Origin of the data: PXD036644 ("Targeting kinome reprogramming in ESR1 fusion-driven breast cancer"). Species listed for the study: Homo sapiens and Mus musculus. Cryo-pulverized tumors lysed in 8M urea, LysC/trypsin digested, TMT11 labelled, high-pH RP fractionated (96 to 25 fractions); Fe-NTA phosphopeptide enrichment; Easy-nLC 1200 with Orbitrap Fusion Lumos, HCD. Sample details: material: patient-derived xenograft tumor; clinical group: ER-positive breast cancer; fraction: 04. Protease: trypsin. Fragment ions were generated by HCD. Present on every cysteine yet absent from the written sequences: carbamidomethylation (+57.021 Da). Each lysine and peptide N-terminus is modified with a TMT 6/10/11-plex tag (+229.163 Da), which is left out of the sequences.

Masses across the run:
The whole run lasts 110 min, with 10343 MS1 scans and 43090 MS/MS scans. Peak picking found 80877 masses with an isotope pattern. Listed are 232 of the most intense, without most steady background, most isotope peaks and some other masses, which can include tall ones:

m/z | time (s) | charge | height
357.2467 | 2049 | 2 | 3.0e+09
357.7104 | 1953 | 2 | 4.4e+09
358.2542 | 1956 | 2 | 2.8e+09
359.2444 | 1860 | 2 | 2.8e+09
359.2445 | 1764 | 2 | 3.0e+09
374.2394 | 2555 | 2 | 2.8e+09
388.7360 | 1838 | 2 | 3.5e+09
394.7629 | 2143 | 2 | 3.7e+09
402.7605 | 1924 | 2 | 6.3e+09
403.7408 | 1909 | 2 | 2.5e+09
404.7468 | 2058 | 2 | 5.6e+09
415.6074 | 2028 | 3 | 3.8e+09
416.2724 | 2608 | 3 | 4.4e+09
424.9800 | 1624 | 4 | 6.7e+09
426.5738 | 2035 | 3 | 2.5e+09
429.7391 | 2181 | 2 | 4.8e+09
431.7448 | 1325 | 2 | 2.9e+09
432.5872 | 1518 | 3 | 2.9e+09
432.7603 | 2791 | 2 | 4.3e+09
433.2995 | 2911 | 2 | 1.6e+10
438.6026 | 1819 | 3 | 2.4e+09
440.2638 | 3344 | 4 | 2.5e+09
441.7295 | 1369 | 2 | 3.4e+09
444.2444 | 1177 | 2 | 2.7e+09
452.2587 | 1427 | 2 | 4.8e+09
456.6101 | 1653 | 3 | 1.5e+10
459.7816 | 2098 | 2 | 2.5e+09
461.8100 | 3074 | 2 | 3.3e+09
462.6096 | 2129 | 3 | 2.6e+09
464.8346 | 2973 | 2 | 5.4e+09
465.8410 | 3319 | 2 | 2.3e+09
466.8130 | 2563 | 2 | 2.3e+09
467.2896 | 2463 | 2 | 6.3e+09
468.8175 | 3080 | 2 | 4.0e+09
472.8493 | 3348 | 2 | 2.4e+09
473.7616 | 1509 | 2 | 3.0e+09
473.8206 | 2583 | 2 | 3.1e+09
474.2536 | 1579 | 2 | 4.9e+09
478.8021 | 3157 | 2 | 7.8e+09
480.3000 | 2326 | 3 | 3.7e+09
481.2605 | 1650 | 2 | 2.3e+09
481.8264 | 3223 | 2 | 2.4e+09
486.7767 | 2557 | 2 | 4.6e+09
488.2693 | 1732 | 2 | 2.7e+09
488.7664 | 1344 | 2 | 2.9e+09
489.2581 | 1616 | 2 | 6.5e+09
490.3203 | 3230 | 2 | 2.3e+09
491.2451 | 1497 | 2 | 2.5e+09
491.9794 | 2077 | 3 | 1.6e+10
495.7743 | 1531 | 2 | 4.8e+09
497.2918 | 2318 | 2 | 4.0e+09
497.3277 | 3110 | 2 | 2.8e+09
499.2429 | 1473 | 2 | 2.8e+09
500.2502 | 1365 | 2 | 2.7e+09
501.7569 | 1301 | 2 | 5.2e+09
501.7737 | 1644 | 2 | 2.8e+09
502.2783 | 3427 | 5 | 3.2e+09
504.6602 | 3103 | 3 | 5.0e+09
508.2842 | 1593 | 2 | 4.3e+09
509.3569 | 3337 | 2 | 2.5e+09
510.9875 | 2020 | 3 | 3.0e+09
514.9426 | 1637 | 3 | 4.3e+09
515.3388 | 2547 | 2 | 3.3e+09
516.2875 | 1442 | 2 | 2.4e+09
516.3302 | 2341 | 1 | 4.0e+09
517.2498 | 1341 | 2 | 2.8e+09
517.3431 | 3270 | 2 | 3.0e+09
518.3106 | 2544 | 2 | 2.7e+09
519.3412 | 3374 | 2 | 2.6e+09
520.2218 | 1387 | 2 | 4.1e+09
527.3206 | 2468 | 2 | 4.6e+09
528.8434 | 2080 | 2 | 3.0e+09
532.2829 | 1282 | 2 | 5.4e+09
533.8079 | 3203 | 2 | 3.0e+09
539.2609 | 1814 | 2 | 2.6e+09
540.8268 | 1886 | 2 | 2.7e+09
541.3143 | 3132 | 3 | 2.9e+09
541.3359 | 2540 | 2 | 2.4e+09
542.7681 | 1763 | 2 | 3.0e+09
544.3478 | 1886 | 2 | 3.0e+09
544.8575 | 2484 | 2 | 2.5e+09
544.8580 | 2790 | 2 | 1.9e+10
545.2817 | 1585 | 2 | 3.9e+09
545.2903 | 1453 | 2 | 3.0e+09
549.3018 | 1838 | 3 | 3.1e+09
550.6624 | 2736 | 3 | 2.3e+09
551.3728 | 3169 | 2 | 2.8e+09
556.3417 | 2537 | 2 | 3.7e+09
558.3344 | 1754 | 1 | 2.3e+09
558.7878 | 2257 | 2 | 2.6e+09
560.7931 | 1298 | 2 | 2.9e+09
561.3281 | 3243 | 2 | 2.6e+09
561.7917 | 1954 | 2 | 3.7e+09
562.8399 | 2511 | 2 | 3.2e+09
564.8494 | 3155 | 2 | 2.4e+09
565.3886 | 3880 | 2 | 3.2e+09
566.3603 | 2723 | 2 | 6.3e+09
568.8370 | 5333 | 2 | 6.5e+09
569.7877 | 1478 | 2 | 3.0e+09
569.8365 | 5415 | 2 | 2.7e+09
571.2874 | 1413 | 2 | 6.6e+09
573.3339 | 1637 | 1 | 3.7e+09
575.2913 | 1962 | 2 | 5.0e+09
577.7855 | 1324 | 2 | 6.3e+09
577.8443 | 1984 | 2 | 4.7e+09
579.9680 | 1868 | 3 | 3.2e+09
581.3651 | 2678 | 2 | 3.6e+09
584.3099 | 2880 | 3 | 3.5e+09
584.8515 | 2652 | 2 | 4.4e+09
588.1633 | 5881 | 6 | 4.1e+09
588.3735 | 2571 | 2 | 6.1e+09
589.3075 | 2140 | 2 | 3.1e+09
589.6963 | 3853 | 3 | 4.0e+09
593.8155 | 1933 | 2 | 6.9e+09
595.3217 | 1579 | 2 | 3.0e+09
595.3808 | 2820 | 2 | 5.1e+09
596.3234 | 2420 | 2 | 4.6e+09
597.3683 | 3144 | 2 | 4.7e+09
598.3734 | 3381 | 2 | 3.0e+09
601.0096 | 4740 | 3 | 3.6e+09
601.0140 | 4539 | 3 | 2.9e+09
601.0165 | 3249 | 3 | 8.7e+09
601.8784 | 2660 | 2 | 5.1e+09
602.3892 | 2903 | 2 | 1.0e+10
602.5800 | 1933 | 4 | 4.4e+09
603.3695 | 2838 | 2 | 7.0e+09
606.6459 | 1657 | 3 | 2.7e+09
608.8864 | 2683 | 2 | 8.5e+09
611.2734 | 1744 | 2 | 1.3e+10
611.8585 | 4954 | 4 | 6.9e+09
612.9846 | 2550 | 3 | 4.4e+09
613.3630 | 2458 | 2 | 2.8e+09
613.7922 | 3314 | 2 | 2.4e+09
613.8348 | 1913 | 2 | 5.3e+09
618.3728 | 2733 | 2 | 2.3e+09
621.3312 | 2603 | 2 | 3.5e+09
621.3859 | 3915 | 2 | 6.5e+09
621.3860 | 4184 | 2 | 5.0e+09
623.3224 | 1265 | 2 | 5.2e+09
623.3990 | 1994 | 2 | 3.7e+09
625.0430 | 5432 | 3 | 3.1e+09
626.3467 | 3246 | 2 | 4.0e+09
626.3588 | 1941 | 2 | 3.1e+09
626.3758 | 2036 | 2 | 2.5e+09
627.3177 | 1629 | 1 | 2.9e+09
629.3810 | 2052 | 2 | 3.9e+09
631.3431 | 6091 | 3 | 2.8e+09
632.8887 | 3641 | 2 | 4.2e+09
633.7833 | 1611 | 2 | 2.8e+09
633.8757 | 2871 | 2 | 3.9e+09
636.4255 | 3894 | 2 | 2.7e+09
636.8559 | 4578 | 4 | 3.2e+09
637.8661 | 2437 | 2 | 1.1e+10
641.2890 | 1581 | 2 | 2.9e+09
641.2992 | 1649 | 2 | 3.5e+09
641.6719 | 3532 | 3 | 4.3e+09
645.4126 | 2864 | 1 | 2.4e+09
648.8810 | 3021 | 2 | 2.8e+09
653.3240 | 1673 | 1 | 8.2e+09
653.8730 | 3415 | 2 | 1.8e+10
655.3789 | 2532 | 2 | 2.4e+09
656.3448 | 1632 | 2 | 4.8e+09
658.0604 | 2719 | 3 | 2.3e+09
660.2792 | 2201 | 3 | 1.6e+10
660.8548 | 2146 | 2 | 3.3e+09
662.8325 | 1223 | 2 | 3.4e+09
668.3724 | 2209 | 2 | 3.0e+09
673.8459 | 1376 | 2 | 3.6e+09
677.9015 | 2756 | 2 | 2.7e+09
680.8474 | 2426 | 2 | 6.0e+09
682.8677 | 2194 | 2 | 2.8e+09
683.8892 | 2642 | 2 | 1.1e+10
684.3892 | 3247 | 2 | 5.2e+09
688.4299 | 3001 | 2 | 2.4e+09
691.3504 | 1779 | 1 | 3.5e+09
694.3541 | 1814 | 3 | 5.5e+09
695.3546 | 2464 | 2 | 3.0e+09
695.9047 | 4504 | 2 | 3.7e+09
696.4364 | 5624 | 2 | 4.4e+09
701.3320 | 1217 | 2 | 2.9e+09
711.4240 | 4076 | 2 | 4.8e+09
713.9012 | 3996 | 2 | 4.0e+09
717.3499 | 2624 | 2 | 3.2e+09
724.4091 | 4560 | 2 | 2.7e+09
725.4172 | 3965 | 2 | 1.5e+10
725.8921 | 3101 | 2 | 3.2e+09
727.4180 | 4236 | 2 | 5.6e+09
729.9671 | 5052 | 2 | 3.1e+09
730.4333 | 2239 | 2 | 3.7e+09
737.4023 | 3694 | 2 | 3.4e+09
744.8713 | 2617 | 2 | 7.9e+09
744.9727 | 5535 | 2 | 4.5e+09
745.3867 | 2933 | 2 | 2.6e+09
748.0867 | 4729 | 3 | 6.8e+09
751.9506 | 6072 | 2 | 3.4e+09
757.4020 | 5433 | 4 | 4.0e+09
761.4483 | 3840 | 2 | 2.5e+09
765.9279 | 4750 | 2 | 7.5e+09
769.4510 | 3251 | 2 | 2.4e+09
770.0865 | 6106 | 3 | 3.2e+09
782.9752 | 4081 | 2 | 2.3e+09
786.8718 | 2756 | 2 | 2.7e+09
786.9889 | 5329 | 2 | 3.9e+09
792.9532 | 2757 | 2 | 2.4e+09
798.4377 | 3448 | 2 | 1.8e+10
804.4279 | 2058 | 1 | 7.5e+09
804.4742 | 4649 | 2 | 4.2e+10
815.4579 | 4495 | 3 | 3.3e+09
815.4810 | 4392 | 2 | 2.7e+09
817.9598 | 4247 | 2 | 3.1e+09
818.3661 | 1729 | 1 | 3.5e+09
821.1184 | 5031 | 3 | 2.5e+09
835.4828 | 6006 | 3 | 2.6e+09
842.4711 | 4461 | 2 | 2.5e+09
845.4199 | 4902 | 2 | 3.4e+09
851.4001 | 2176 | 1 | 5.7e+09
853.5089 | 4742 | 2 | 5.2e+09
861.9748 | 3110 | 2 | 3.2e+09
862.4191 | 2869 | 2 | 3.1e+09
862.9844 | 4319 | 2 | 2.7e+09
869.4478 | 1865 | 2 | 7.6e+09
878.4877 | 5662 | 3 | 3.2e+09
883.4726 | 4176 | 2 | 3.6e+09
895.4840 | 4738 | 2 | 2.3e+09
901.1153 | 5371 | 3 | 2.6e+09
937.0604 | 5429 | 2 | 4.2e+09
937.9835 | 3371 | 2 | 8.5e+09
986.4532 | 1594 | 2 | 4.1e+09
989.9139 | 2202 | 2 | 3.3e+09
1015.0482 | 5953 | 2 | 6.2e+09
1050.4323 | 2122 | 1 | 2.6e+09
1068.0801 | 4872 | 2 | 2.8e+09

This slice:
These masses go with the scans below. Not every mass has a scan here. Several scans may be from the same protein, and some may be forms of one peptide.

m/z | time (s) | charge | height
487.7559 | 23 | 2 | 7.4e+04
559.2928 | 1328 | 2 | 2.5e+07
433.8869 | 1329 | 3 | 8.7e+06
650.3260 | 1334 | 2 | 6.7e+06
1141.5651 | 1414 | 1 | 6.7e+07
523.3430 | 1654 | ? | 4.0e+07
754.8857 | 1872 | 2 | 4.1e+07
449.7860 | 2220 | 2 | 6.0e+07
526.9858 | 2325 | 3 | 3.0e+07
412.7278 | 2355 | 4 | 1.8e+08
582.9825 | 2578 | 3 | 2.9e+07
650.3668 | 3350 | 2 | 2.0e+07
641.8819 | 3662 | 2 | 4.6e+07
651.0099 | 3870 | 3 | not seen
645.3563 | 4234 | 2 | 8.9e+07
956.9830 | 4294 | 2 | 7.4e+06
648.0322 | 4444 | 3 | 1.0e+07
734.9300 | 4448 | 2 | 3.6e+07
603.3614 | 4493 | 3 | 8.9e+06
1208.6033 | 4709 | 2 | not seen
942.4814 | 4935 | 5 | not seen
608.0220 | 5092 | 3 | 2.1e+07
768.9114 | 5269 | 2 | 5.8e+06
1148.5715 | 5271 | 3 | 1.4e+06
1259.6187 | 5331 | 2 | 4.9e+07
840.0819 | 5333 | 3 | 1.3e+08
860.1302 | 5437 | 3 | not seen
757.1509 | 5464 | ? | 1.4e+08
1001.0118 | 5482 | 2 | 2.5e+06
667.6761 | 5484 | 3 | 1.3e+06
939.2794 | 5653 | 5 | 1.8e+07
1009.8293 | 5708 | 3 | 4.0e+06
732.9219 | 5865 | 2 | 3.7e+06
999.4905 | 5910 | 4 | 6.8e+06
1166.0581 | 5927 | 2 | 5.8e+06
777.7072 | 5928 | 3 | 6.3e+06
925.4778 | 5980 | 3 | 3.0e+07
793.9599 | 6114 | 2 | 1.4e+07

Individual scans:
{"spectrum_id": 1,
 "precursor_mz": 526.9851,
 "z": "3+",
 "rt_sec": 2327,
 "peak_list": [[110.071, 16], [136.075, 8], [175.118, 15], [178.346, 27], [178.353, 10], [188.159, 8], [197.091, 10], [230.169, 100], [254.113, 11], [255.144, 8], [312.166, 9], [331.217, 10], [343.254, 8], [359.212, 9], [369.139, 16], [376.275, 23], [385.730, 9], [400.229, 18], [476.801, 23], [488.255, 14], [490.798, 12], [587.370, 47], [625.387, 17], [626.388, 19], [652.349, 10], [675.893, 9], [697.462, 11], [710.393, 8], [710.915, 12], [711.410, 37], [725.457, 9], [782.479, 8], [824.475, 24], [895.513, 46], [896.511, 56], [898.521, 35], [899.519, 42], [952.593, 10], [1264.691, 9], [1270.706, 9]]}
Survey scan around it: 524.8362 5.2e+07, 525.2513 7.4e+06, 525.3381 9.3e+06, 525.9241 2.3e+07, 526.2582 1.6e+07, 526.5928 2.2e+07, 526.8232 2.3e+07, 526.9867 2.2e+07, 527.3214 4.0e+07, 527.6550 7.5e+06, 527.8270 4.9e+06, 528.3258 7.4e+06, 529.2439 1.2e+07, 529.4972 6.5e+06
Possible peptides:
1. EEFKPNK (tentative)
Matched peaks: 230.17 = cleaved tag, 331.22 = a1, 359.21 = b1, 376.28 = y1, 488.26 = b2, 587.37 = y3

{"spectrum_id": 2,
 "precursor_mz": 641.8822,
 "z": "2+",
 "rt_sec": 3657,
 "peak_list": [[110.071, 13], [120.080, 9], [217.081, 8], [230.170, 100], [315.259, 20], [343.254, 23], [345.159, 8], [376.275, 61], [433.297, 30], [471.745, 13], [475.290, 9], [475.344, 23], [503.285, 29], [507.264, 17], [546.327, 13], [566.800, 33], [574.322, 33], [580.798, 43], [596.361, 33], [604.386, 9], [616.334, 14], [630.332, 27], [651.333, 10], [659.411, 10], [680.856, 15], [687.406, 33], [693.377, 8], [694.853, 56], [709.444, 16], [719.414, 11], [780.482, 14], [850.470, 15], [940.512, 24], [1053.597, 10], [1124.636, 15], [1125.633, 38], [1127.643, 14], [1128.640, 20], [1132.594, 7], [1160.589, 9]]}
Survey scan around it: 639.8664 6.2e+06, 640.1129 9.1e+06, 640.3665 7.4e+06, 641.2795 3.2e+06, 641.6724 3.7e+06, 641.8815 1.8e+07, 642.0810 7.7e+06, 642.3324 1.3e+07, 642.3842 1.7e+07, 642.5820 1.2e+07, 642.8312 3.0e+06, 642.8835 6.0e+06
Possible peptides:
1. LCALYGK (confident)
Matched peaks: 230.17 = cleaved tag, 315.26 = a1, 343.25 = b1, 345.16 = int(CAL), 376.28 = y1, 433.30 = y2, 475.29 = a2, 503.29 = b2, 546.33 = a3, 574.32 = b3, 596.36 = y3, 659.41 = a4, 687.41 = b4, 709.44 = y4, 780.48 = y5, 850.47 = b5, 940.51 = y6

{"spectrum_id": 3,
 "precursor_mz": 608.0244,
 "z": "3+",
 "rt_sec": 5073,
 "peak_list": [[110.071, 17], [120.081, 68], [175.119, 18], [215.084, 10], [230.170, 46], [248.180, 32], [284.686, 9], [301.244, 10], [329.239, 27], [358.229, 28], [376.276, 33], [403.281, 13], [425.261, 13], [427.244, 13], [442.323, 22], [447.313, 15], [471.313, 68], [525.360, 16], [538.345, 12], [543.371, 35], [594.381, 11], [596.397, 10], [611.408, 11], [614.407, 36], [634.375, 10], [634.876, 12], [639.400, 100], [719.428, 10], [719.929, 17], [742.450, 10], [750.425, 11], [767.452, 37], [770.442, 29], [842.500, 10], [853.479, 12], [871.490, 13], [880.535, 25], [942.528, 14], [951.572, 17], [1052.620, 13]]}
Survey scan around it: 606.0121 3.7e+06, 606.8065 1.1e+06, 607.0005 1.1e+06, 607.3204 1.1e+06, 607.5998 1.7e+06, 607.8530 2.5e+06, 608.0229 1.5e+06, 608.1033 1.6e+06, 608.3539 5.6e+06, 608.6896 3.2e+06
Possible peptides:
1. QLPAMTALQTLHLR (confident)
Matched peaks: 110.07 = H immonium, 175.12 = y1, 230.17 = cleaved tag, 358.23 = b1, 425.26 = y3, 471.31 = b2, 538.35 = y4, 611.41 = a4, 639.40 = b4, 742.45 = a5, 750.43 = y6-NH3, 767.45 = y6, 770.44 = b5, 853.48 = b6-H2O, 871.49 = b6, 880.54 = y7, 942.53 = b7, 951.57 = y8, 1052.62 = y9

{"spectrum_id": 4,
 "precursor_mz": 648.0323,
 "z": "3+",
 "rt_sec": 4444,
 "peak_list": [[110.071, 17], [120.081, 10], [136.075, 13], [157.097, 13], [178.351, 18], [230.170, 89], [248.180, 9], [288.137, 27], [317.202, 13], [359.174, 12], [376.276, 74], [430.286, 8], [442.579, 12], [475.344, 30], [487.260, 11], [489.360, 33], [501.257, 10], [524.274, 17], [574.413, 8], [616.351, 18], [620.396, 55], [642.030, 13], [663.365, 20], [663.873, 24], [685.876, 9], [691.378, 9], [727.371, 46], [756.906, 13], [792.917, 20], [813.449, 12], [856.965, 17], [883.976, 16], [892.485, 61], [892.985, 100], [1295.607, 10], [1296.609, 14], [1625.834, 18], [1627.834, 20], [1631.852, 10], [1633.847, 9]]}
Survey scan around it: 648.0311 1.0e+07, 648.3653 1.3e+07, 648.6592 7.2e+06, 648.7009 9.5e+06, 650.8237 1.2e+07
Possible peptides:
1. SLGETQLALSSDLK and a sodium ion in place of a proton (+21.982 Da), position not fixed by the fragments (tentative)
Matched peaks: 230.17 = cleaved tag, 317.20 = b1, 376.28 = y1, 430.29 = b2, 489.36 = y2, 616.35 = b4, 642.03 = precursor-H2O 3+, 663.87 = y10 2+, 756.91 = y12 2+, 813.45 = y13 2+

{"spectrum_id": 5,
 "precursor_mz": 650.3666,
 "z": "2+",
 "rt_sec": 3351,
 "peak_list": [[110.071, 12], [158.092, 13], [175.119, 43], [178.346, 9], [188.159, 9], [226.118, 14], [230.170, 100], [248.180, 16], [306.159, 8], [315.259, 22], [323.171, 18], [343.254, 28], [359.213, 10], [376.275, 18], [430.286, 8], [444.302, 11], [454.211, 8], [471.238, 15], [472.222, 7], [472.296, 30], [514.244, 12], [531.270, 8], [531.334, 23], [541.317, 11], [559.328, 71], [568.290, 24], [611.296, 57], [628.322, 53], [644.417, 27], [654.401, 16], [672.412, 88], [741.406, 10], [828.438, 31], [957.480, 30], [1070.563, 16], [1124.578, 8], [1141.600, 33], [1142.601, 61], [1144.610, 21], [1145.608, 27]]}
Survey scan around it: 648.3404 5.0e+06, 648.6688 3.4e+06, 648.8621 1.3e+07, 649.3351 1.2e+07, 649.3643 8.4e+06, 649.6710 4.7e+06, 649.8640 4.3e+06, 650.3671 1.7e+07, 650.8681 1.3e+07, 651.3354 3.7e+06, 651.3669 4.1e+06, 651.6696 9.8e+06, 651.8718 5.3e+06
Possible peptides:
1. LESLPPQMR (confident)
Matched peaks: 158.09 = y1-NH3, 175.12 = y1, 226.12 = int(PQ), 230.17 = cleaved tag, 306.16 = y2, 315.26 = a1, 323.17 = int(PPQ), 343.25 = b1, 444.30 = a2, 454.21 = int(PPQM), 472.30 = b2, 514.24 = y4-NH3, 531.27 = y4, 531.33 = a3, 541.32 = b3-H2O, 559.33 = b3, 611.30 = y5-NH3, 628.32 = y5, 644.42 = a4, 654.40 = b4-H2O, 672.41 = b4, 741.41 = y6, 828.44 = y7, 957.48 = y8

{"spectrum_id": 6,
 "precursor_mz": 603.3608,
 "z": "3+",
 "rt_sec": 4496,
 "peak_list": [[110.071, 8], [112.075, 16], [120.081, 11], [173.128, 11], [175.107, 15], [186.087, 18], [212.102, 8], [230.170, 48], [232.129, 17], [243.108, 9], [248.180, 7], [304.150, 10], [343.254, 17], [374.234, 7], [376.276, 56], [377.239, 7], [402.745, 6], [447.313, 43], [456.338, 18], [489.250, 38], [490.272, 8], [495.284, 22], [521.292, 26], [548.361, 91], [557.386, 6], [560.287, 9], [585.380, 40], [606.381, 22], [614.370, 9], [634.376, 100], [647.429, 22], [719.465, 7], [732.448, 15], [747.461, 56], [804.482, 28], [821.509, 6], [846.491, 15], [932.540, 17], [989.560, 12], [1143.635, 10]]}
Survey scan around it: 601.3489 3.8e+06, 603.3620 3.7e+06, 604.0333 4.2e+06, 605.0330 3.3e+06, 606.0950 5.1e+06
Possible peptides:
1. FSGLLGQGATVTAK (confident)
Matched peaks: 120.08 = F immonium, 186.09 = int(GQ), 230.17 = cleaved tag, 243.11 = int(GQG), 376.28 = y1, 377.24 = b1, 447.31 = y2, 521.29 = b3, 548.36 = y3, 606.38 = a4, 634.38 = b4, 647.43 = y4, 719.47 = a5, 747.46 = b5, 804.48 = b6, 932.54 = b7, 989.56 = b8, 1143.64 = b10-H2O

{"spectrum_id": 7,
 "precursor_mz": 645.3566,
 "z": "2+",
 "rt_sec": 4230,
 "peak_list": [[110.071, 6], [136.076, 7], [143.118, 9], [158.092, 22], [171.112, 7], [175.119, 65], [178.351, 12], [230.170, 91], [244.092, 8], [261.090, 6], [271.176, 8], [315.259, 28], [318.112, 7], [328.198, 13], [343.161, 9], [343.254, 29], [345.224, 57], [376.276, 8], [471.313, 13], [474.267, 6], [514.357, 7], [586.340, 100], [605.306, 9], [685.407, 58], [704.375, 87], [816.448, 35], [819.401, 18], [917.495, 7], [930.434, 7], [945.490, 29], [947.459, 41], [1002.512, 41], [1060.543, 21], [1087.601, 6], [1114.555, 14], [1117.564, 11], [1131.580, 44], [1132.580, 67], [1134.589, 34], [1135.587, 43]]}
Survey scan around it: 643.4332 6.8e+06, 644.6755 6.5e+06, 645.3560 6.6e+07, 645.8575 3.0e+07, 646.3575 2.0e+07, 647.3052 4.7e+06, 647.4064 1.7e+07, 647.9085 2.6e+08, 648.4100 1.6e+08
Possible peptides:
1. IQDVMEGLR (confident)
Matched peaks: 143.12 = int(GL-CO), 158.09 = y1-NH3, 171.11 = int(GL), 175.12 = y1, 230.17 = cleaved tag, 244.09 = int(QD), 261.09 = int(ME), 271.18 = y2-NH3, 315.26 = a1, 318.11 = int(MEG), 328.20 = y3-NH3, 343.16 = int(QDV), 343.25 = b1, 345.22 = y3, 471.31 = b2, 474.27 = y4, 586.34 = b3, 605.31 = y5, 685.41 = b4, 704.38 = y6, 816.45 = b5, 819.40 = y7, 917.50 = a6, 930.43 = y8-NH3, 945.49 = b6, 947.46 = y8, 1002.51 = b7

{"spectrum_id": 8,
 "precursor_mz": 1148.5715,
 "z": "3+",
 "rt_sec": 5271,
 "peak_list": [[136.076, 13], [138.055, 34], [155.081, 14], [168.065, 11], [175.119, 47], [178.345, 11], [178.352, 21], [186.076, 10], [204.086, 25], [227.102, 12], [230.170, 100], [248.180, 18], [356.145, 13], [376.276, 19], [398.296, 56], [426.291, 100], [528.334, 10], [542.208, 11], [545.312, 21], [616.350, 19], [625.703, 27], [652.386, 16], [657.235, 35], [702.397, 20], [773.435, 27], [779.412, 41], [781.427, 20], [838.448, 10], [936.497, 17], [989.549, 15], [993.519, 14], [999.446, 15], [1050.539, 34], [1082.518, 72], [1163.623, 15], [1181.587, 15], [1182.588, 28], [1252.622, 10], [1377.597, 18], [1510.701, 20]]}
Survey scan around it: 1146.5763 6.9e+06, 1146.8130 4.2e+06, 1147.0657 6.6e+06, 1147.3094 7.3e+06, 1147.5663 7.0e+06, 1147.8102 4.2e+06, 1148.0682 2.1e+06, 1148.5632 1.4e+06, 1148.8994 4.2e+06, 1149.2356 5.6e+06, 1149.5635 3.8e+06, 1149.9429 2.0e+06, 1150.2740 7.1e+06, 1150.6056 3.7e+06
Possible peptides:
1. PVPEEGEDVAATISATETLSEEEQEELRR (fairly confident)
Matched peaks: 175.12 = y1, 230.17 = cleaved tag, 356.15 = int(PEE), 398.30 = a2, 426.29 = b2, 542.21 = int(PEEGE), 652.39 = b4, 657.24 = int(PEEGED), 781.43 = b5, 838.45 = b6, 1082.52 = b8, 1181.59 = b9, 1252.62 = b10

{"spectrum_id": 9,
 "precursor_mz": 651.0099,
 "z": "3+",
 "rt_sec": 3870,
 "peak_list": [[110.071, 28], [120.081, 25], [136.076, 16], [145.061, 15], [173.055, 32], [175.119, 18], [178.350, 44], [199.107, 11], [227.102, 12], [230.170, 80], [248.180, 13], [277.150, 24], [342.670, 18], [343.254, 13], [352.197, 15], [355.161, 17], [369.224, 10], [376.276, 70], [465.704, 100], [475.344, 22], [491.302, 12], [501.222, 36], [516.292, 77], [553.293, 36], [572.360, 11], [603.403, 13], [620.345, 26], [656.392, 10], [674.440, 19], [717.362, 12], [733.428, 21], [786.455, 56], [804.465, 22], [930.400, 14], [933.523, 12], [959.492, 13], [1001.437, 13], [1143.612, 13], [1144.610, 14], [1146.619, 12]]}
Possible peptides:
1. EGHMMDALYAQVK (confident)
Matched peaks: 110.07 = H immonium, 136.08 = Y immonium, 230.17 = cleaved tag, 277.15 = b3 2+, 342.67 = b4 2+, 376.28 = y1, 465.70 = b6 2+, 475.34 = y2, 501.22 = b7 2+, 553.29 = b3, 603.40 = y3, 674.44 = y4, 930.40 = b6, 1001.44 = b7

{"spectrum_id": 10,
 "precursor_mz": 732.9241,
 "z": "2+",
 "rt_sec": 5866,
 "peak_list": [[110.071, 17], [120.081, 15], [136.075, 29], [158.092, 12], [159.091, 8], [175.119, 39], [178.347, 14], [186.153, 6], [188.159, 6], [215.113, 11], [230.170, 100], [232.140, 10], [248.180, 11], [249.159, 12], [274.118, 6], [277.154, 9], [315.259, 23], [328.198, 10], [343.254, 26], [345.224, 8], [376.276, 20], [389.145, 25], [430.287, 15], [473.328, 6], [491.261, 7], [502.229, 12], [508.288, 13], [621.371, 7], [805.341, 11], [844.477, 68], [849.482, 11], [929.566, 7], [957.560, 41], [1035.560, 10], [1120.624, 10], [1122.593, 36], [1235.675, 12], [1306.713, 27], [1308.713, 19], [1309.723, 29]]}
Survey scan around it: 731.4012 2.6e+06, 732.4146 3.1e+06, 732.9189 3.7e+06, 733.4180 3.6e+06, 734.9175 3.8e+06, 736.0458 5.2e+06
Possible peptides:
1. LSWDLIYLGR (confident)
Matched peaks: 136.08 = Y immonium, 158.09 = y1-NH3, 159.09 = W immonium, 175.12 = y1, 215.11 = y2-NH3, 230.17 = cleaved tag, 232.14 = y2, 249.16 = int(IY-CO), 274.12 = int(SW), 277.15 = int(IY), 315.26 = a1, 328.20 = y3-NH3, 343.25 = b1, 345.22 = y3, 389.15 = int(SWD), 430.29 = b2, 491.26 = y4-NH3, 502.23 = int(SWDL), 508.29 = y4, 621.37 = y5, 844.48 = b5, 849.48 = y7, 929.57 = a6, 957.56 = b6, 1035.56 = y8, 1120.62 = b7, 1122.59 = y9

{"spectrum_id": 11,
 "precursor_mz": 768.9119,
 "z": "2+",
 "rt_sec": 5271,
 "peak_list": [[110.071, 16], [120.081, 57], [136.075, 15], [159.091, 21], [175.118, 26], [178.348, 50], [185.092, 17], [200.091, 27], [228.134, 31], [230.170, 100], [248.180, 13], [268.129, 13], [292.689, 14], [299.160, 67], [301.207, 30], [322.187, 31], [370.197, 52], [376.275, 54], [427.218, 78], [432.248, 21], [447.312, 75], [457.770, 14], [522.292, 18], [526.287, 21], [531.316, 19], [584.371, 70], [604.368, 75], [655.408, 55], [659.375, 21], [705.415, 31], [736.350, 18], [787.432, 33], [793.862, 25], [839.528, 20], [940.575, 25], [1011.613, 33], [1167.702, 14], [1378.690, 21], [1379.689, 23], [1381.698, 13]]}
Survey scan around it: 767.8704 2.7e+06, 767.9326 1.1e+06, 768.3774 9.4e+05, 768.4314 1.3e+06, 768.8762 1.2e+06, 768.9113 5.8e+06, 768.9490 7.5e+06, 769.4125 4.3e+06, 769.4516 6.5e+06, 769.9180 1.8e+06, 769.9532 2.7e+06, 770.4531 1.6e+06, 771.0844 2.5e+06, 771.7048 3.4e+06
Possible peptides:
1. AMVQQWLEFR (confident)
Matched peaks: 120.08 = F immonium, 159.09 = W immonium, 175.12 = y1, 230.17 = cleaved tag, 301.21 = b1, 322.19 = y2, 432.25 = b2, 531.32 = b3, 659.38 = b4, 787.43 = b5

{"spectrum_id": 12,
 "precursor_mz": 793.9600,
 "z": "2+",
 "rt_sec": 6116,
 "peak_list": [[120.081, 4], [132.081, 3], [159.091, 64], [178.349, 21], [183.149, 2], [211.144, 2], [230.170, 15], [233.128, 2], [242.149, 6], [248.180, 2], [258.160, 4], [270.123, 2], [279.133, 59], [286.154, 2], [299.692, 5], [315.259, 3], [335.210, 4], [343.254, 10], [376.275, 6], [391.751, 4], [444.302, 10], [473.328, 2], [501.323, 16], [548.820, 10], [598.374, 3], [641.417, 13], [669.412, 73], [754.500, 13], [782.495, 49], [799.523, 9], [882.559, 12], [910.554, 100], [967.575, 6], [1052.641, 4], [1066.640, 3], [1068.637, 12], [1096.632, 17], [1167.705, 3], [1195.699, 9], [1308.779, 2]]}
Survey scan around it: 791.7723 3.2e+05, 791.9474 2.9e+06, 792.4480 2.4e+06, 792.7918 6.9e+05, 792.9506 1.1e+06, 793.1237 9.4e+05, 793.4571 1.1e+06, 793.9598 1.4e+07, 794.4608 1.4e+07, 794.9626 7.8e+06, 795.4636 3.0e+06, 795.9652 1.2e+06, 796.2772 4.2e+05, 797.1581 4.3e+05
Possible peptides:
1. LTGPALQWVIPY (confident)
Matched peaks: 159.09 = W immonium, 183.15 = int(IP-CO), 211.14 = int(IP), 230.17 = cleaved tag, 242.15 = int(LQ), 258.16 = int(WV-CO), 279.13 = y2, 286.15 = int(WV), 315.26 = a1, 343.25 = b1, 444.30 = b2, 473.33 = a3, 501.32 = b3, 598.37 = b4, 641.42 = a5, 669.41 = b5, 754.50 = a6, 782.50 = b6, 882.56 = a7, 910.55 = b7, 1068.64 = a8, 1096.63 = b8, 1167.71 = a9, 1195.70 = b9, 1308.78 = b10

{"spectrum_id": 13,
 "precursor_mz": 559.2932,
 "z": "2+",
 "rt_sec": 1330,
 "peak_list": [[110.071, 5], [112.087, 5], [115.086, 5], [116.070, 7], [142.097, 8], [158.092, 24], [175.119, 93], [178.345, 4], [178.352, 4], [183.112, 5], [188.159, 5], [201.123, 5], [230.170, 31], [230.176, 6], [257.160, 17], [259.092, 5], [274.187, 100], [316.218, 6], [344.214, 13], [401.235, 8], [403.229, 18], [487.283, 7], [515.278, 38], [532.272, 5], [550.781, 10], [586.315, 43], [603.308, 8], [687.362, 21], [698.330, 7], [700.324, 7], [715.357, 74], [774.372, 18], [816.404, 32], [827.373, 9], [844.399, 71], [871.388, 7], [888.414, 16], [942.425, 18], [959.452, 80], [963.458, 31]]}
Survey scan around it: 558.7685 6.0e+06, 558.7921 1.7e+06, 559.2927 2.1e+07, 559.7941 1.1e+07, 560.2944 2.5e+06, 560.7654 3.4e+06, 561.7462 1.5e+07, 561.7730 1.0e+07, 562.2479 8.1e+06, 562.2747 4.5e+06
Possible peptides:
1. NGNAEEVR (confident)
Matched peaks: 112.09 = R-NH3 immonium, 158.09 = y1-NH3, 175.12 = y1, 230.17 = cleaved tag, 257.16 = y2-NH3, 259.09 = int(EE), 274.19 = y2, 316.22 = a1, 344.21 = b1, 401.24 = b2, 403.23 = y3, 487.28 = a3, 515.28 = b3, 532.27 = y4, 550.78 = precursor-NH3 2+, 586.32 = b4, 603.31 = y5, 687.36 = a5, 698.33 = b5-NH3, 700.32 = y6-NH3, 715.36 = b5, 774.37 = y7, 816.40 = a6, 827.37 = b6-NH3, 844.40 = b6

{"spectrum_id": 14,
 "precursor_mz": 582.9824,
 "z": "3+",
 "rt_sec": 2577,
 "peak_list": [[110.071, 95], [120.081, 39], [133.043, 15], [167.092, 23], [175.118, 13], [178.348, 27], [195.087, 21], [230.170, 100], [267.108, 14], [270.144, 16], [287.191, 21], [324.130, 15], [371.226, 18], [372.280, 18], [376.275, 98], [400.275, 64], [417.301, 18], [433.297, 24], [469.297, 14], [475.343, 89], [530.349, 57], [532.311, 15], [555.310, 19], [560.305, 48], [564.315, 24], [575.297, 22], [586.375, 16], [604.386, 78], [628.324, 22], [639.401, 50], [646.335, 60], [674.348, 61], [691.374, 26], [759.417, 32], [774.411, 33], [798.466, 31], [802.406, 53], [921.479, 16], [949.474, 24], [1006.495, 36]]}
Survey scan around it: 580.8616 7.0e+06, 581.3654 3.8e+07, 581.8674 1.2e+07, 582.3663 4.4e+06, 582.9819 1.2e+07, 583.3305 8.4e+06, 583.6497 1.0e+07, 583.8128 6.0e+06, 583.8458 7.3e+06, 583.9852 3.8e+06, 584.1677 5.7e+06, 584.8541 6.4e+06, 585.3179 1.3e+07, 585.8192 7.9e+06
Possible peptides:
1. GLCNQFGHEVK (confident)
Matched peaks: 110.07 = H immonium, 120.08 = F immonium, 133.04 = C(cam) immonium, 167.09 = int(GH-CO), 195.09 = int(GH), 230.17 = cleaved tag, 267.11 = int(HE), 287.19 = b1, 324.13 = int(GHE), 371.23 = y4 2+, 372.28 = a2, 376.28 = y1, 400.28 = b2, 475.34 = y2, 532.31 = a3, 560.31 = b3, 586.38 = y3-H2O, 604.39 = y3, 674.35 = b4, 774.41 = a5, 798.47 = y5, 802.41 = b5, 921.48 = a6, 949.47 = b6, 1006.50 = b7

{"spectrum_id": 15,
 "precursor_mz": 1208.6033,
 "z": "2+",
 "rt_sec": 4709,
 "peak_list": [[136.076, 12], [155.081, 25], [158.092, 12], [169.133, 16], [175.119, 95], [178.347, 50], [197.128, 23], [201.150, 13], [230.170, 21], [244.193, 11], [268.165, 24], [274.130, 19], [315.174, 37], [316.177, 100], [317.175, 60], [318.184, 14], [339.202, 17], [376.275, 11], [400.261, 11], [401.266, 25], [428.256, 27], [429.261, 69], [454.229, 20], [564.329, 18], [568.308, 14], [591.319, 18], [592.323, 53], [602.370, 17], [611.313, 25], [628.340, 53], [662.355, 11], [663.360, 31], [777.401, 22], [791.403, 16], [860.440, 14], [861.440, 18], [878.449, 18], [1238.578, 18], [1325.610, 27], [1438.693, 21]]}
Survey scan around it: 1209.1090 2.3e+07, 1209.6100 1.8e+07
Possible peptides:
1. DLYANTALSGGTTMYPGIADR (fairly confident)
Matched peaks: 136.08 = Y immonium, 158.09 = y1-NH3, 175.12 = y1, 230.17 = cleaved tag, 268.17 = int(PGI), 339.20 = int(PGIA), 454.23 = int(PGIAD), 611.31 = y6-NH3, 628.34 = y6, 791.40 = y7, 1238.58 = y12, 1325.61 = y13, 1438.69 = y14

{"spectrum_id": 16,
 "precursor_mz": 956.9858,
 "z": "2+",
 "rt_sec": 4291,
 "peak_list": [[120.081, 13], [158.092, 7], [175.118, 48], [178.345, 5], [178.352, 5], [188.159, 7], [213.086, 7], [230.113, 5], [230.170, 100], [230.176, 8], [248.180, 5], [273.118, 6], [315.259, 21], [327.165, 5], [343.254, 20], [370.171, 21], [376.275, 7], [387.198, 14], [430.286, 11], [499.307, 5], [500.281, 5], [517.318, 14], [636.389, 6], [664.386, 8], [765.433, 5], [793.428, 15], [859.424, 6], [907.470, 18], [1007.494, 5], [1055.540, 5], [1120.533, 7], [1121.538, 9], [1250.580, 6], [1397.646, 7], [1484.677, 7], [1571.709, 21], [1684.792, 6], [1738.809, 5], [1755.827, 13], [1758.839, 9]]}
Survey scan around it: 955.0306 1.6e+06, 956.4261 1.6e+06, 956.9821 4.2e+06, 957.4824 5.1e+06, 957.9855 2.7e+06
Possible peptides:
1. ISSFENFGSSQLPDR (confident)
Matched peaks: 120.08 = F immonium, 158.09 = y1-NH3, 175.12 = y1, 213.09 = int(PD), 230.17 = cleaved tag, 273.12 = y2-NH3, 315.26 = a1, 343.25 = b1, 370.17 = y3-NH3, 387.20 = y3, 430.29 = b2, 499.31 = b3-H2O, 500.28 = y4, 517.32 = b3, 636.39 = a4, 664.39 = b4, 765.43 = a5, 793.43 = b5, 859.42 = y8, 907.47 = b6, 1120.53 = y10

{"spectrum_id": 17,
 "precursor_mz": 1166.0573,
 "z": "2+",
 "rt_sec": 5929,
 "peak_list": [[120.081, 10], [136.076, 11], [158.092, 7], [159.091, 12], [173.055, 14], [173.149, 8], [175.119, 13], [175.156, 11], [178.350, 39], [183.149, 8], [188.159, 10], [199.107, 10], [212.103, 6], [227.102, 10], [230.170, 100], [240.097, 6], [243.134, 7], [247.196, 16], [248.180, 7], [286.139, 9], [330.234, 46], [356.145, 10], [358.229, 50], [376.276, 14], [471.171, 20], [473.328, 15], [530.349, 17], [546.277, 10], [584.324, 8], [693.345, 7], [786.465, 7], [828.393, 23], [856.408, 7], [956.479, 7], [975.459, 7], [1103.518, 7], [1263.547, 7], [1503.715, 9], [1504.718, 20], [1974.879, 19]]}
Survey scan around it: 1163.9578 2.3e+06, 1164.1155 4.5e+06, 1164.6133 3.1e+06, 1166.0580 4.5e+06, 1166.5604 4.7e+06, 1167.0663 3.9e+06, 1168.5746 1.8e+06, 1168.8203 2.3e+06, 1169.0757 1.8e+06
Possible peptides:
1. QPEEDFQCIVYFWQGR (confident)
Matched peaks: 120.08 = F immonium, 136.08 = Y immonium, 158.09 = y1-NH3, 159.09 = W immonium, 175.12 = y1, 230.17 = cleaved tag, 330.23 = a1, 356.15 = int(PEE), 358.23 = b1, 471.17 = int(PEED), 546.28 = y4, 584.32 = b3, 693.35 = y5, 828.39 = b5, 856.41 = y6, 975.46 = b6, 1103.52 = b7, 1263.55 = b8, 1503.72 = y11

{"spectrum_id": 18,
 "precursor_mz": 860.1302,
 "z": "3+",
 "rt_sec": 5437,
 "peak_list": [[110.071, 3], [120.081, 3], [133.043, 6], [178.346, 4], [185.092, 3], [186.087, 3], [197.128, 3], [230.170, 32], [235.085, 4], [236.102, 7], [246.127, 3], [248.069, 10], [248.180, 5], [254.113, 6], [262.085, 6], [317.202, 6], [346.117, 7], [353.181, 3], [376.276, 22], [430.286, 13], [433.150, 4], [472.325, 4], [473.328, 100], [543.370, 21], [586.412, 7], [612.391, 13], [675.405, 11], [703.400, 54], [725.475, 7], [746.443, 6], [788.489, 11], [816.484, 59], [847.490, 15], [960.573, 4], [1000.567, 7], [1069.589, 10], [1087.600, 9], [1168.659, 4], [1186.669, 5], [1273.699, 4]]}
Possible peptides:
1. SLLCLPSSVSCGQITCIPK (confident)
Matched peaks: 133.04 = C(cam) immonium, 185.09 = int(PS), 186.09 = int(GQ), 230.17 = cleaved tag, 248.07 = int(SC), 262.09 = int(TC), 317.20 = b1, 346.12 = int(CGQ), 376.28 = y1, 430.29 = b2, 433.15 = int(SCGQ), 473.33 = y2, 543.37 = b3, 586.41 = y3, 675.41 = a4, 703.40 = b4, 746.44 = y4, 788.49 = a5, 816.48 = b5, 847.49 = y5, 960.57 = y6, 1000.57 = b7, 1069.59 = b8-H2O, 1087.60 = b8, 1168.66 = b9-H2O, 1186.67 = b9, 1273.70 = b10

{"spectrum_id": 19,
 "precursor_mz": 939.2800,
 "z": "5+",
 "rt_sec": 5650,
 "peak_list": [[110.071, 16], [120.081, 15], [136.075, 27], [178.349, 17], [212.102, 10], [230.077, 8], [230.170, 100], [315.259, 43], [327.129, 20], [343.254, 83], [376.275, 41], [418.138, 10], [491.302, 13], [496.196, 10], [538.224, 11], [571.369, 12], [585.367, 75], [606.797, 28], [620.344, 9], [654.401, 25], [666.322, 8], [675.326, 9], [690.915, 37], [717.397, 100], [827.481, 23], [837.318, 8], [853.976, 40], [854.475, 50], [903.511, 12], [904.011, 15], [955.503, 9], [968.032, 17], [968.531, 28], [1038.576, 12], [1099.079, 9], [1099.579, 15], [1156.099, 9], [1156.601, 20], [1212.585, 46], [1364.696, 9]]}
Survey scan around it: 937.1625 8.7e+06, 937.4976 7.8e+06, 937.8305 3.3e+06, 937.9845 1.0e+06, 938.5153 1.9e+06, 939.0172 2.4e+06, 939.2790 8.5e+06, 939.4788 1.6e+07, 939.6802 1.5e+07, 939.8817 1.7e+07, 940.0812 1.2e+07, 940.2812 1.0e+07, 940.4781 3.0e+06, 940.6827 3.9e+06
Possible peptides:
1. IPVDASKPNPNDVEFDNLYLDMNGIIHPCTHPEDK (fairly confident)
Matched peaks: 110.07 = H immonium, 120.08 = F immonium, 136.08 = Y immonium, 212.10 = int(PN), 230.08 = int(ND), 230.17 = cleaved tag, 315.26 = a1, 327.13 = int(PND), 343.25 = b1, 376.28 = y1, 418.14 = int(DMNG), 491.30 = y2, 496.20 = int(HPCT), 538.22 = int(PNPND), 585.37 = b7 2+, 606.80 = y8 2+, 620.34 = y3, 654.40 = b4, 666.32 = y9-H2O 2+, 675.33 = y9 2+, 690.92 = b9 2+, 717.40 = y4, 827.48 = int(PVDASK), 853.98 = b12 2+, 854.48 = b12 2+ isotope, 903.51 = b13 2+, 904.01 = b13 2+ isotope, 955.50 = y6, 968.03 = b14 2+, 968.53 = b14 2+ isotope, 1099.08 = b16 2+, 1099.58 = b16 2+ isotope, 1156.10 = b17 2+, 1156.60 = b17 2+ isotope, 1212.59 = y8

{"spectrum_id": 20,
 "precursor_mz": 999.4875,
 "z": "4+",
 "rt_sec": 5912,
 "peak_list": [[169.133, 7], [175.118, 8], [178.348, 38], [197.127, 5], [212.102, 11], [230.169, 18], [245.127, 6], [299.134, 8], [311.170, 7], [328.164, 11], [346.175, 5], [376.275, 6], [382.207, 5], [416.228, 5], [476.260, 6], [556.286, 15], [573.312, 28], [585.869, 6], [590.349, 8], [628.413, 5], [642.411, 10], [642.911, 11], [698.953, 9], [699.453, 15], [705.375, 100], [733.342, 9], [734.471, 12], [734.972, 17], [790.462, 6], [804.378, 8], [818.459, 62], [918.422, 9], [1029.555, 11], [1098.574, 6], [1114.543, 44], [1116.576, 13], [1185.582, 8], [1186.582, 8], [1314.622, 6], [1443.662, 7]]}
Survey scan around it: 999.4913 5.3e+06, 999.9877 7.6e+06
Possible peptides: unknown

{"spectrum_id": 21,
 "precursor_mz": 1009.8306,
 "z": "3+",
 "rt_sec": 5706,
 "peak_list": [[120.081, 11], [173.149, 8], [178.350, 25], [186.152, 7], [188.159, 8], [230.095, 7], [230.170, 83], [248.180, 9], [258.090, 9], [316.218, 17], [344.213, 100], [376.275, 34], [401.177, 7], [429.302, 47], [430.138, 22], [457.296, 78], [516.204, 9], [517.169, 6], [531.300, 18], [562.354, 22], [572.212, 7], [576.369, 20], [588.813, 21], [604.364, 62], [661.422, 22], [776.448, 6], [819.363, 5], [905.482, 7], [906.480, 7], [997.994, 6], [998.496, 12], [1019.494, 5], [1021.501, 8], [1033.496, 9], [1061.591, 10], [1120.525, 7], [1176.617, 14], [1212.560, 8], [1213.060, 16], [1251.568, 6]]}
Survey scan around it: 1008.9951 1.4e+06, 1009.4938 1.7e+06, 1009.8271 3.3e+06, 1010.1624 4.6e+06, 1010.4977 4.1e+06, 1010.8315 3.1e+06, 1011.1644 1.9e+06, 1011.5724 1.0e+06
Possible peptides:
1. NLFPCGDSMVCIIDDREDVWK (confident)
Matched peaks: 120.08 = F immonium, 230.10 = int(PC-CO), 230.17 = cleaved tag, 258.09 = int(PC), 316.22 = a1, 344.21 = b1, 376.28 = y1, 401.18 = int(DRE), 429.30 = a2, 430.14 = int(PCGD), 457.30 = b2, 516.20 = int(DDRE), 517.17 = int(PCGDS), 531.30 = y6 2+, 562.35 = y2, 576.37 = a3, 588.81 = y7 2+, 604.36 = b3, 661.42 = y3, 776.45 = y4, 997.99 = y14 2+, 998.50 = y14 2+ isotope, 1033.50 = b7, 1061.59 = y6, 1120.53 = b8, 1176.62 = y7, 1212.56 = y18 2+, 1213.06 = y18 2+ isotope, 1251.57 = b9

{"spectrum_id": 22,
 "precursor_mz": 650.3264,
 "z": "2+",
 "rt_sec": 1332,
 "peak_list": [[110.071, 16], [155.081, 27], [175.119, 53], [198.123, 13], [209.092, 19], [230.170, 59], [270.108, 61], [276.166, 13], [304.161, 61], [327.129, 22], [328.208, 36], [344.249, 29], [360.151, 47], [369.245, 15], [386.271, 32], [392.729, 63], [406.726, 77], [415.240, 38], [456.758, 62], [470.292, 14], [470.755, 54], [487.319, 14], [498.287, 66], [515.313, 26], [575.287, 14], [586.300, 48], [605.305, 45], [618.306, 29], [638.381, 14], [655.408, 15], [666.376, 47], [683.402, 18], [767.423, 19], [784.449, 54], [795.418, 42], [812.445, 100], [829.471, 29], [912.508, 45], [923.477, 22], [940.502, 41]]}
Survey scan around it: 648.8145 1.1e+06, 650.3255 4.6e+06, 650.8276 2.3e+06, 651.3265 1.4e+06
Possible peptides:
1. SHQGLEDER (fairly confident)
Matched peaks: 110.07 = H immonium, 175.12 = y1, 230.17 = cleaved tag, 304.16 = y2

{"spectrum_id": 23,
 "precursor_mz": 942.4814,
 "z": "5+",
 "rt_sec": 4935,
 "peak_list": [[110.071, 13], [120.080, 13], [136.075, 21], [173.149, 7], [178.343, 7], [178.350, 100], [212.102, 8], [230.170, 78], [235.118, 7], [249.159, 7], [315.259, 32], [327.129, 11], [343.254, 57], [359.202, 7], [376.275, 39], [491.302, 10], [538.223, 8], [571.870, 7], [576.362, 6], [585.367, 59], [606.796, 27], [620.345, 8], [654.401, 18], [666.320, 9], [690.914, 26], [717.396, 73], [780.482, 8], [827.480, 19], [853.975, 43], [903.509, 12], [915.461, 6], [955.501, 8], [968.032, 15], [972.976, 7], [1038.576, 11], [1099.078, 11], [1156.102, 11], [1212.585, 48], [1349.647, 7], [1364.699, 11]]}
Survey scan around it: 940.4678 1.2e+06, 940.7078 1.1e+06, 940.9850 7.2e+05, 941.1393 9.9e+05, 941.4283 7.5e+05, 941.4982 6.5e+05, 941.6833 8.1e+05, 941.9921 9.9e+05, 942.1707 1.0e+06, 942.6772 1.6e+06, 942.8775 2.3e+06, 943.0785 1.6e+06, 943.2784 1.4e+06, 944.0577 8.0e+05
Relative to scan 19, the neutral mass is about 16.01 Da heavier. Shared peaks include that scan's b17 2+, y1, y2, y3, y4, y6, y8 and y8 2+.
Possible peptides:
1. IPVDASKPNPNDVEFDNLYLDM(+15.99)NGIIHPCTHPEDK (fairly confident)
Matched peaks: 110.07 = H immonium, 120.08 = F immonium, 136.08 = Y immonium, 212.10 = int(PN), 230.17 = cleaved tag, 235.12 = int(HP), 315.26 = a1, 327.13 = int(PND), 343.25 = b1, 359.20 = y4 2+, 376.28 = y1, 491.30 = y2, 538.22 = int(PNPND), 576.36 = b7-H2O 2+, 585.37 = b7 2+, 606.80 = y8 2+, 620.35 = y3, 654.40 = b4, 666.32 = y9-H2O 2+, 690.91 = b9 2+, 717.40 = y4, 827.48 = int(PVDASK), 853.98 = b12 2+, 903.51 = b13 2+, 955.50 = y6, 968.03 = b14 2+, 1099.08 = b16 2+, 1156.10 = b17 2+, 1212.59 = y8, 1349.65 = y9

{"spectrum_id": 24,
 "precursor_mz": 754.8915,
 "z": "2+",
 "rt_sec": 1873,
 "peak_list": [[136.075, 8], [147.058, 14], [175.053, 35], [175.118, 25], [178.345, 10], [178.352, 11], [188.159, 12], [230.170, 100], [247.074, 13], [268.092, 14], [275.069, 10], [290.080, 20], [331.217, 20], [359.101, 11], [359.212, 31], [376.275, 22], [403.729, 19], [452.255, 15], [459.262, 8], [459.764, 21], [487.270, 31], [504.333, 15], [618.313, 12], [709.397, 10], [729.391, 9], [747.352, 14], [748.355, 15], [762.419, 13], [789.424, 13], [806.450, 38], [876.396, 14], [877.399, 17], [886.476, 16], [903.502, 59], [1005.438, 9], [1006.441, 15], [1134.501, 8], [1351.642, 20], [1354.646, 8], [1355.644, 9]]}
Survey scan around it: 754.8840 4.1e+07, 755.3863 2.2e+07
Possible peptides:
1. EQMEEEQK (fairly confident)
Matched peaks: 230.17 = cleaved tag, 331.22 = a1, 359.21 = b1, 376.28 = y1, 487.27 = b2, 504.33 = y2, 618.31 = b3, 747.35 = b4, 762.42 = y4, 876.40 = b5, 1005.44 = b6

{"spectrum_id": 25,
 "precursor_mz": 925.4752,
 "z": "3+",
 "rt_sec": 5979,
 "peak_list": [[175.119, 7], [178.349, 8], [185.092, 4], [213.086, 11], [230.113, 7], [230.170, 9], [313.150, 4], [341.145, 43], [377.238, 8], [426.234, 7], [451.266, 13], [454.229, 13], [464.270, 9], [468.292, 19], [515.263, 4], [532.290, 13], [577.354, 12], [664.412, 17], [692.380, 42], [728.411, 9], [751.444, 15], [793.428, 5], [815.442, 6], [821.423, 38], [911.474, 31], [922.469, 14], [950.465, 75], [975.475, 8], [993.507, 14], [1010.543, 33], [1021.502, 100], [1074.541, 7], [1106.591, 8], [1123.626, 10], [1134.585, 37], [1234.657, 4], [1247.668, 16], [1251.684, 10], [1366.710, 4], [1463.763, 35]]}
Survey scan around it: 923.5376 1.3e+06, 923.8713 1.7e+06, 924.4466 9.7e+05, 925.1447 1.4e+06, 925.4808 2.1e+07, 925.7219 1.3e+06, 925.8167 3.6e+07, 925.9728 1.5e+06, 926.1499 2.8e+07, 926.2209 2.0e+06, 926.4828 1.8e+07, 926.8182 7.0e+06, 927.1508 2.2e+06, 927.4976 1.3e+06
Possible peptides:
1. FSLDEEAILPDQIVCSPVPM(+15.99)LR (confident)
Matched peaks: 175.12 = y1, 185.09 = int(SP), 213.09 = int(PD), 230.17 = cleaved tag, 341.15 = int(PDQ), 377.24 = b1, 454.23 = int(LPDQ), 464.27 = b2, 468.29 = y4-CH4SO, 515.26 = y4-NH3, 532.29 = y4, 577.35 = b3, 664.41 = y6-CH4SO, 692.38 = b4, 728.41 = y6, 751.44 = y7-CH4SO, 793.43 = a5, 815.44 = y7, 821.42 = b5, 911.47 = y8-CH4SO, 922.47 = a6, 950.47 = b6, 975.48 = y8, 993.51 = a7, 1010.54 = y9-CH4SO, 1021.50 = b7, 1074.54 = y9, 1106.59 = a8, 1123.63 = y10-CH4SO, 1134.59 = b8, 1247.67 = b9, 1251.68 = y11-CH4SO, 1366.71 = y12-CH4SO, 1463.76 = y13-CH4SO

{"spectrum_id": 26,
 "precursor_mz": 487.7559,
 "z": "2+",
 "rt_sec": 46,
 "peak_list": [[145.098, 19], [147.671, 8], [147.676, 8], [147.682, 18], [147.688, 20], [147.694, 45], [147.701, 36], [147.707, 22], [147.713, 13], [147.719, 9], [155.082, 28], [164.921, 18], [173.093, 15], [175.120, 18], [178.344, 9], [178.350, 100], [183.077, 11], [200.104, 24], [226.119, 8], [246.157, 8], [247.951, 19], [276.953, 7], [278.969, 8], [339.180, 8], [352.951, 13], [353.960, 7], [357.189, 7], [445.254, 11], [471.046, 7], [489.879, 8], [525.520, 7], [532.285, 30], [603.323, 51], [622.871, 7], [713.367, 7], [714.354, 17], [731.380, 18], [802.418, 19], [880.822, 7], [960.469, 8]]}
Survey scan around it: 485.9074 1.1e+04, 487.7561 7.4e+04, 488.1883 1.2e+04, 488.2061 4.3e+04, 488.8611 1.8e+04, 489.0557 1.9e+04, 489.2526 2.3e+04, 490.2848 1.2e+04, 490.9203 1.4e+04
Possible peptides: no confident match

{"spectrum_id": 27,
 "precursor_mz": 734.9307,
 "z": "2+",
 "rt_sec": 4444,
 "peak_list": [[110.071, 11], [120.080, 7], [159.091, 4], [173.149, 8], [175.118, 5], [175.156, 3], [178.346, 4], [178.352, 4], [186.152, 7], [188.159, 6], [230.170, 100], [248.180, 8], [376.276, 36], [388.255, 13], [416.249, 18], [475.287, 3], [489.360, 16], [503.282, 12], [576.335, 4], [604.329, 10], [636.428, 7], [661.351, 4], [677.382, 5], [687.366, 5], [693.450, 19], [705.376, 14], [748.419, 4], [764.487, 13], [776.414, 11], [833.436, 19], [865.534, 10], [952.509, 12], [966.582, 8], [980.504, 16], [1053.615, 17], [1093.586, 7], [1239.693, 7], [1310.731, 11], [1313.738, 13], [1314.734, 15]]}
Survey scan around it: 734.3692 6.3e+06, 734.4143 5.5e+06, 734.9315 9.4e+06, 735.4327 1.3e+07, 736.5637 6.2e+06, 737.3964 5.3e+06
Possible peptides:
1. WSTTAGFLK (confident)
Matched peaks: 120.08 = F immonium, 159.09 = W immonium, 230.17 = cleaved tag, 376.28 = y1, 388.26 = a1, 416.25 = b1, 475.29 = a2, 489.36 = y2, 503.28 = b2, 576.34 = a3, 604.33 = b3, 636.43 = y3, 677.38 = a4, 687.37 = b4-H2O, 693.45 = y4, 705.38 = b4, 748.42 = a5, 764.49 = y5, 776.41 = b5, 833.44 = b6, 865.53 = y6, 952.51 = a7, 966.58 = y7, 980.50 = b7, 1053.62 = y8, 1093.59 = b8

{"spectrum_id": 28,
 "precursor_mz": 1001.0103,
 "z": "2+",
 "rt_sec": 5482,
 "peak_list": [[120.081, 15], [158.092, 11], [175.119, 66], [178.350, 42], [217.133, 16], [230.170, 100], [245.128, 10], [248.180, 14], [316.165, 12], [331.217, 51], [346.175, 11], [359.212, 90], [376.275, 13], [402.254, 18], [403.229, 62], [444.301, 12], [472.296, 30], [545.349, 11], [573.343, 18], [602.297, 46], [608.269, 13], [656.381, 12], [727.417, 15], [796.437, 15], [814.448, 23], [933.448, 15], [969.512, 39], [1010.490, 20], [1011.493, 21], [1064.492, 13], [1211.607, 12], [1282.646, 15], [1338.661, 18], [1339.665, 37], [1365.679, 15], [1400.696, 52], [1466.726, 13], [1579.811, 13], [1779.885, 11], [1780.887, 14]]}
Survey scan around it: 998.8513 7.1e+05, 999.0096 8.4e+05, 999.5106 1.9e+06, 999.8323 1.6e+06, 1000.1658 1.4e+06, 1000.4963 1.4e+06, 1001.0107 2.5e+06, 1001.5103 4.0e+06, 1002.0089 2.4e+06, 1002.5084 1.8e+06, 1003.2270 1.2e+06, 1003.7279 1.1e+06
Possible peptides:
1. ELTM(+15.99)ASLPFTFDVER (fairly confident)
Matched peaks: 120.08 = F immonium, 158.09 = y1-NH3, 175.12 = y1, 230.17 = cleaved tag, 331.22 = a1, 346.18 = int(PFT), 359.21 = b1, 403.23 = y3, 444.30 = a2, 472.30 = b2, 545.35 = a3, 573.34 = b3, 608.27 = int(PFTFD), 656.38 = b4-CH4SO, 727.42 = b5-CH4SO, 814.45 = b6-CH4SO, 1010.49 = y8, 1011.49 = y8 isotope
Likely also present: EQDPSFMPAFLATYR, 2+, precursor 1001.50. Ions: 602.30 = b3, 933.45 = b6, 1064.49 = b7, 1400.70 = y12

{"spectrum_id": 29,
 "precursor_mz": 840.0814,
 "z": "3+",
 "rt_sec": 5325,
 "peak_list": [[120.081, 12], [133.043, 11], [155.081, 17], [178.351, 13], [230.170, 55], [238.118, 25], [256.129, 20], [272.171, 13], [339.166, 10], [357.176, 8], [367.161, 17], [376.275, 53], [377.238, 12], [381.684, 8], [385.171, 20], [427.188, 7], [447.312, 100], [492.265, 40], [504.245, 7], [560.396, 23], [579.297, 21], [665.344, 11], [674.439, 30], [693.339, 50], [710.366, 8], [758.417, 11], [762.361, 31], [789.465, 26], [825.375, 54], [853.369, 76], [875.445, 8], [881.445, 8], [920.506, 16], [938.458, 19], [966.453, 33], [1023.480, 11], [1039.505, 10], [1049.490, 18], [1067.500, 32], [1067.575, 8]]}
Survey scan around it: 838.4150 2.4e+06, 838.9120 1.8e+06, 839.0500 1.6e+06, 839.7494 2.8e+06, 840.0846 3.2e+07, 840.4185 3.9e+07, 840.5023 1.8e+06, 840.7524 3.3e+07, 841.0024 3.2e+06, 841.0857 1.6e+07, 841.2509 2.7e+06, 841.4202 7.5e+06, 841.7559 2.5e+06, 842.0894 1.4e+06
Possible peptides:
1. FDSNCITPGTEFMDNLAK (confident)
Matched peaks: 120.08 = F immonium, 133.04 = C(cam) immonium, 155.08 = int(PG), 230.17 = cleaved tag, 238.12 = int(TPG-H2O), 256.13 = int(TPG), 357.18 = int(TPGT), 376.28 = y1, 377.24 = b1, 385.17 = int(PGTE), 447.31 = y2, 492.27 = b2, 560.40 = y3, 579.30 = b3, 665.34 = a4, 674.44 = y4, 693.34 = b4, 789.47 = y5, 825.38 = a5, 853.37 = b5, 920.51 = y6, 938.46 = a6, 966.45 = b6, 1039.51 = a7, 1049.49 = b7-H2O, 1067.50 = b7, 1067.58 = y7

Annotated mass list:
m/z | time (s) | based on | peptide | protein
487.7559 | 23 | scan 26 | unassigned | -
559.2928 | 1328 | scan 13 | NGNAEEVR | OSBPL1A
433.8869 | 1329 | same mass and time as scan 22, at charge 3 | SHQGLEDER | CERCAM
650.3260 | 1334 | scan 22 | SHQGLEDER | CERCAM
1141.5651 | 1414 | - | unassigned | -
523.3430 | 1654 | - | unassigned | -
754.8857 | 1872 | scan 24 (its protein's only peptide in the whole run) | EQMEEEQK | GNPTAB (rests on one peptide)
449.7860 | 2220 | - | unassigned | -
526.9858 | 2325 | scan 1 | EEFKPNK (only a guess) | XRN2, if the peptide is right
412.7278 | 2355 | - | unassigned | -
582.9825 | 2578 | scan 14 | GLCNQFGHEVK | XRN2
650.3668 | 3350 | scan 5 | LESLPPQMR | FLII
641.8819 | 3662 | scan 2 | LCALYGK | OSBPL1A
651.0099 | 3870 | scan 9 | EGHMMDALYAQVK | PARD3
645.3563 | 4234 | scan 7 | IQDVMEGLR | PLEKHA6
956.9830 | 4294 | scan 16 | ISSFENFGSSQLPDR | Il16
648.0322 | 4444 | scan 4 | SLGETQLALSSDLK with a sodium ion in place of a proton (+21.982 Da); the site is not settled (only a guess) | Ckap4, if the peptide is right
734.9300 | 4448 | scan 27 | WSTTAGFLK | PARD3
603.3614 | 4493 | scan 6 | FSGLLGQGATVTAK | Il16
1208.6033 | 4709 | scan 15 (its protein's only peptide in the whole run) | DLYANTALSGGTTMYPGIADR | Actb (rests on one peptide)
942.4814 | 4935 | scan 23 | IPVDASKPNPNDVEFDNLYLDM(+15.99)NGIIHPCTHPEDK | XRN2
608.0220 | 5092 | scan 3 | QLPAMTALQTLHLR | FLII
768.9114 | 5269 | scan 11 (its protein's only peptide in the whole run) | AMVQQWLEFR | Eef1e1 (rests on one peptide)
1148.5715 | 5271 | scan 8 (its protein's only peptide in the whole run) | PVPEEGEDVAATISATETLSEEEQEELRR | TPD52 (rests on one peptide)
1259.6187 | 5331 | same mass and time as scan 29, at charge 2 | FDSNCITPGTEFMDNLAK | XRN2
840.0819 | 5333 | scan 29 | FDSNCITPGTEFMDNLAK | XRN2
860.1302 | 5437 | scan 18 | SLLCLPSSVSCGQITCIPK | Il16
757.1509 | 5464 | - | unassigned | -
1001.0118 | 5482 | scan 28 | ELTM(+15.99)ASLPFTFDVER | XRN2
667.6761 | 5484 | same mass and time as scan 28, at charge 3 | ELTM(+15.99)ASLPFTFDVER | XRN2
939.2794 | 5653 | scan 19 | IPVDASKPNPNDVEFDNLYLDMNGIIHPCTHPEDK | XRN2
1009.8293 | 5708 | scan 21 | NLFPCGDSMVCIIDDREDVWK | CTDP1
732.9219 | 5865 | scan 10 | LSWDLIYLGR | CERCAM
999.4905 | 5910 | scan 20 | unassigned | -
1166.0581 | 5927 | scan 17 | QPEEDFQCIVYFWQGR | FLII
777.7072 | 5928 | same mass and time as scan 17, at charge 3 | QPEEDFQCIVYFWQGR | FLII
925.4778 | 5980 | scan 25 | FSLDEEAILPDQIVCSPVPM(+15.99)LR | XRN2
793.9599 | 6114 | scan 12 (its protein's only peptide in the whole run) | LTGPALQWVIPY | RTL8A (or a close relative) (rests on one peptide)

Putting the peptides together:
- Scans 2 and 13: 2 peptides of Oxysterol-binding protein-related protein 1 (OSBPL1A, Q9BXW6, Homo sapiens). These scans cover residues 15-22 and 768-774 of its 950 residues.
- Scans 3, 5 and 17: 3 peptides of Protein flightless-1 homolog (FLII, Q13045, Homo sapiens). These scans cover residues 163-171, 193-206 and 975-990 of its 1269 residues.
- Scans 6, 16 and 18: 3 peptides of Pro-interleukin-16 (Il16, O54824, Mus musculus). These scans cover residues 837-851, 877-890 and 994-1012 of its 1322 residues.
- Scans 9 and 27: 2 peptides of Partitioning defective 3 homolog (PARD3, Q8TEW0, Homo sapiens). These scans cover residues 173-181 and 1119-1131 of its 1356 residues.
- Scans 10 and 22: 2 peptides of Inactive glycosyltransferase 25 family member 3 (CERCAM, Q5T4B2, Homo sapiens). These scans cover residues 276-284 and 439-448 of its 595 residues.
- Scans 14, 19, 23, 25, 28 and 29: 5 peptides of 5'-3' exoribonuclease 2 (XRN2, Q9H0D6, Homo sapiens). These scans cover residues 34-68, 155-172, 264-274, 316-330 and 722-743 of its 950 residues. Scan 1 may belong here too.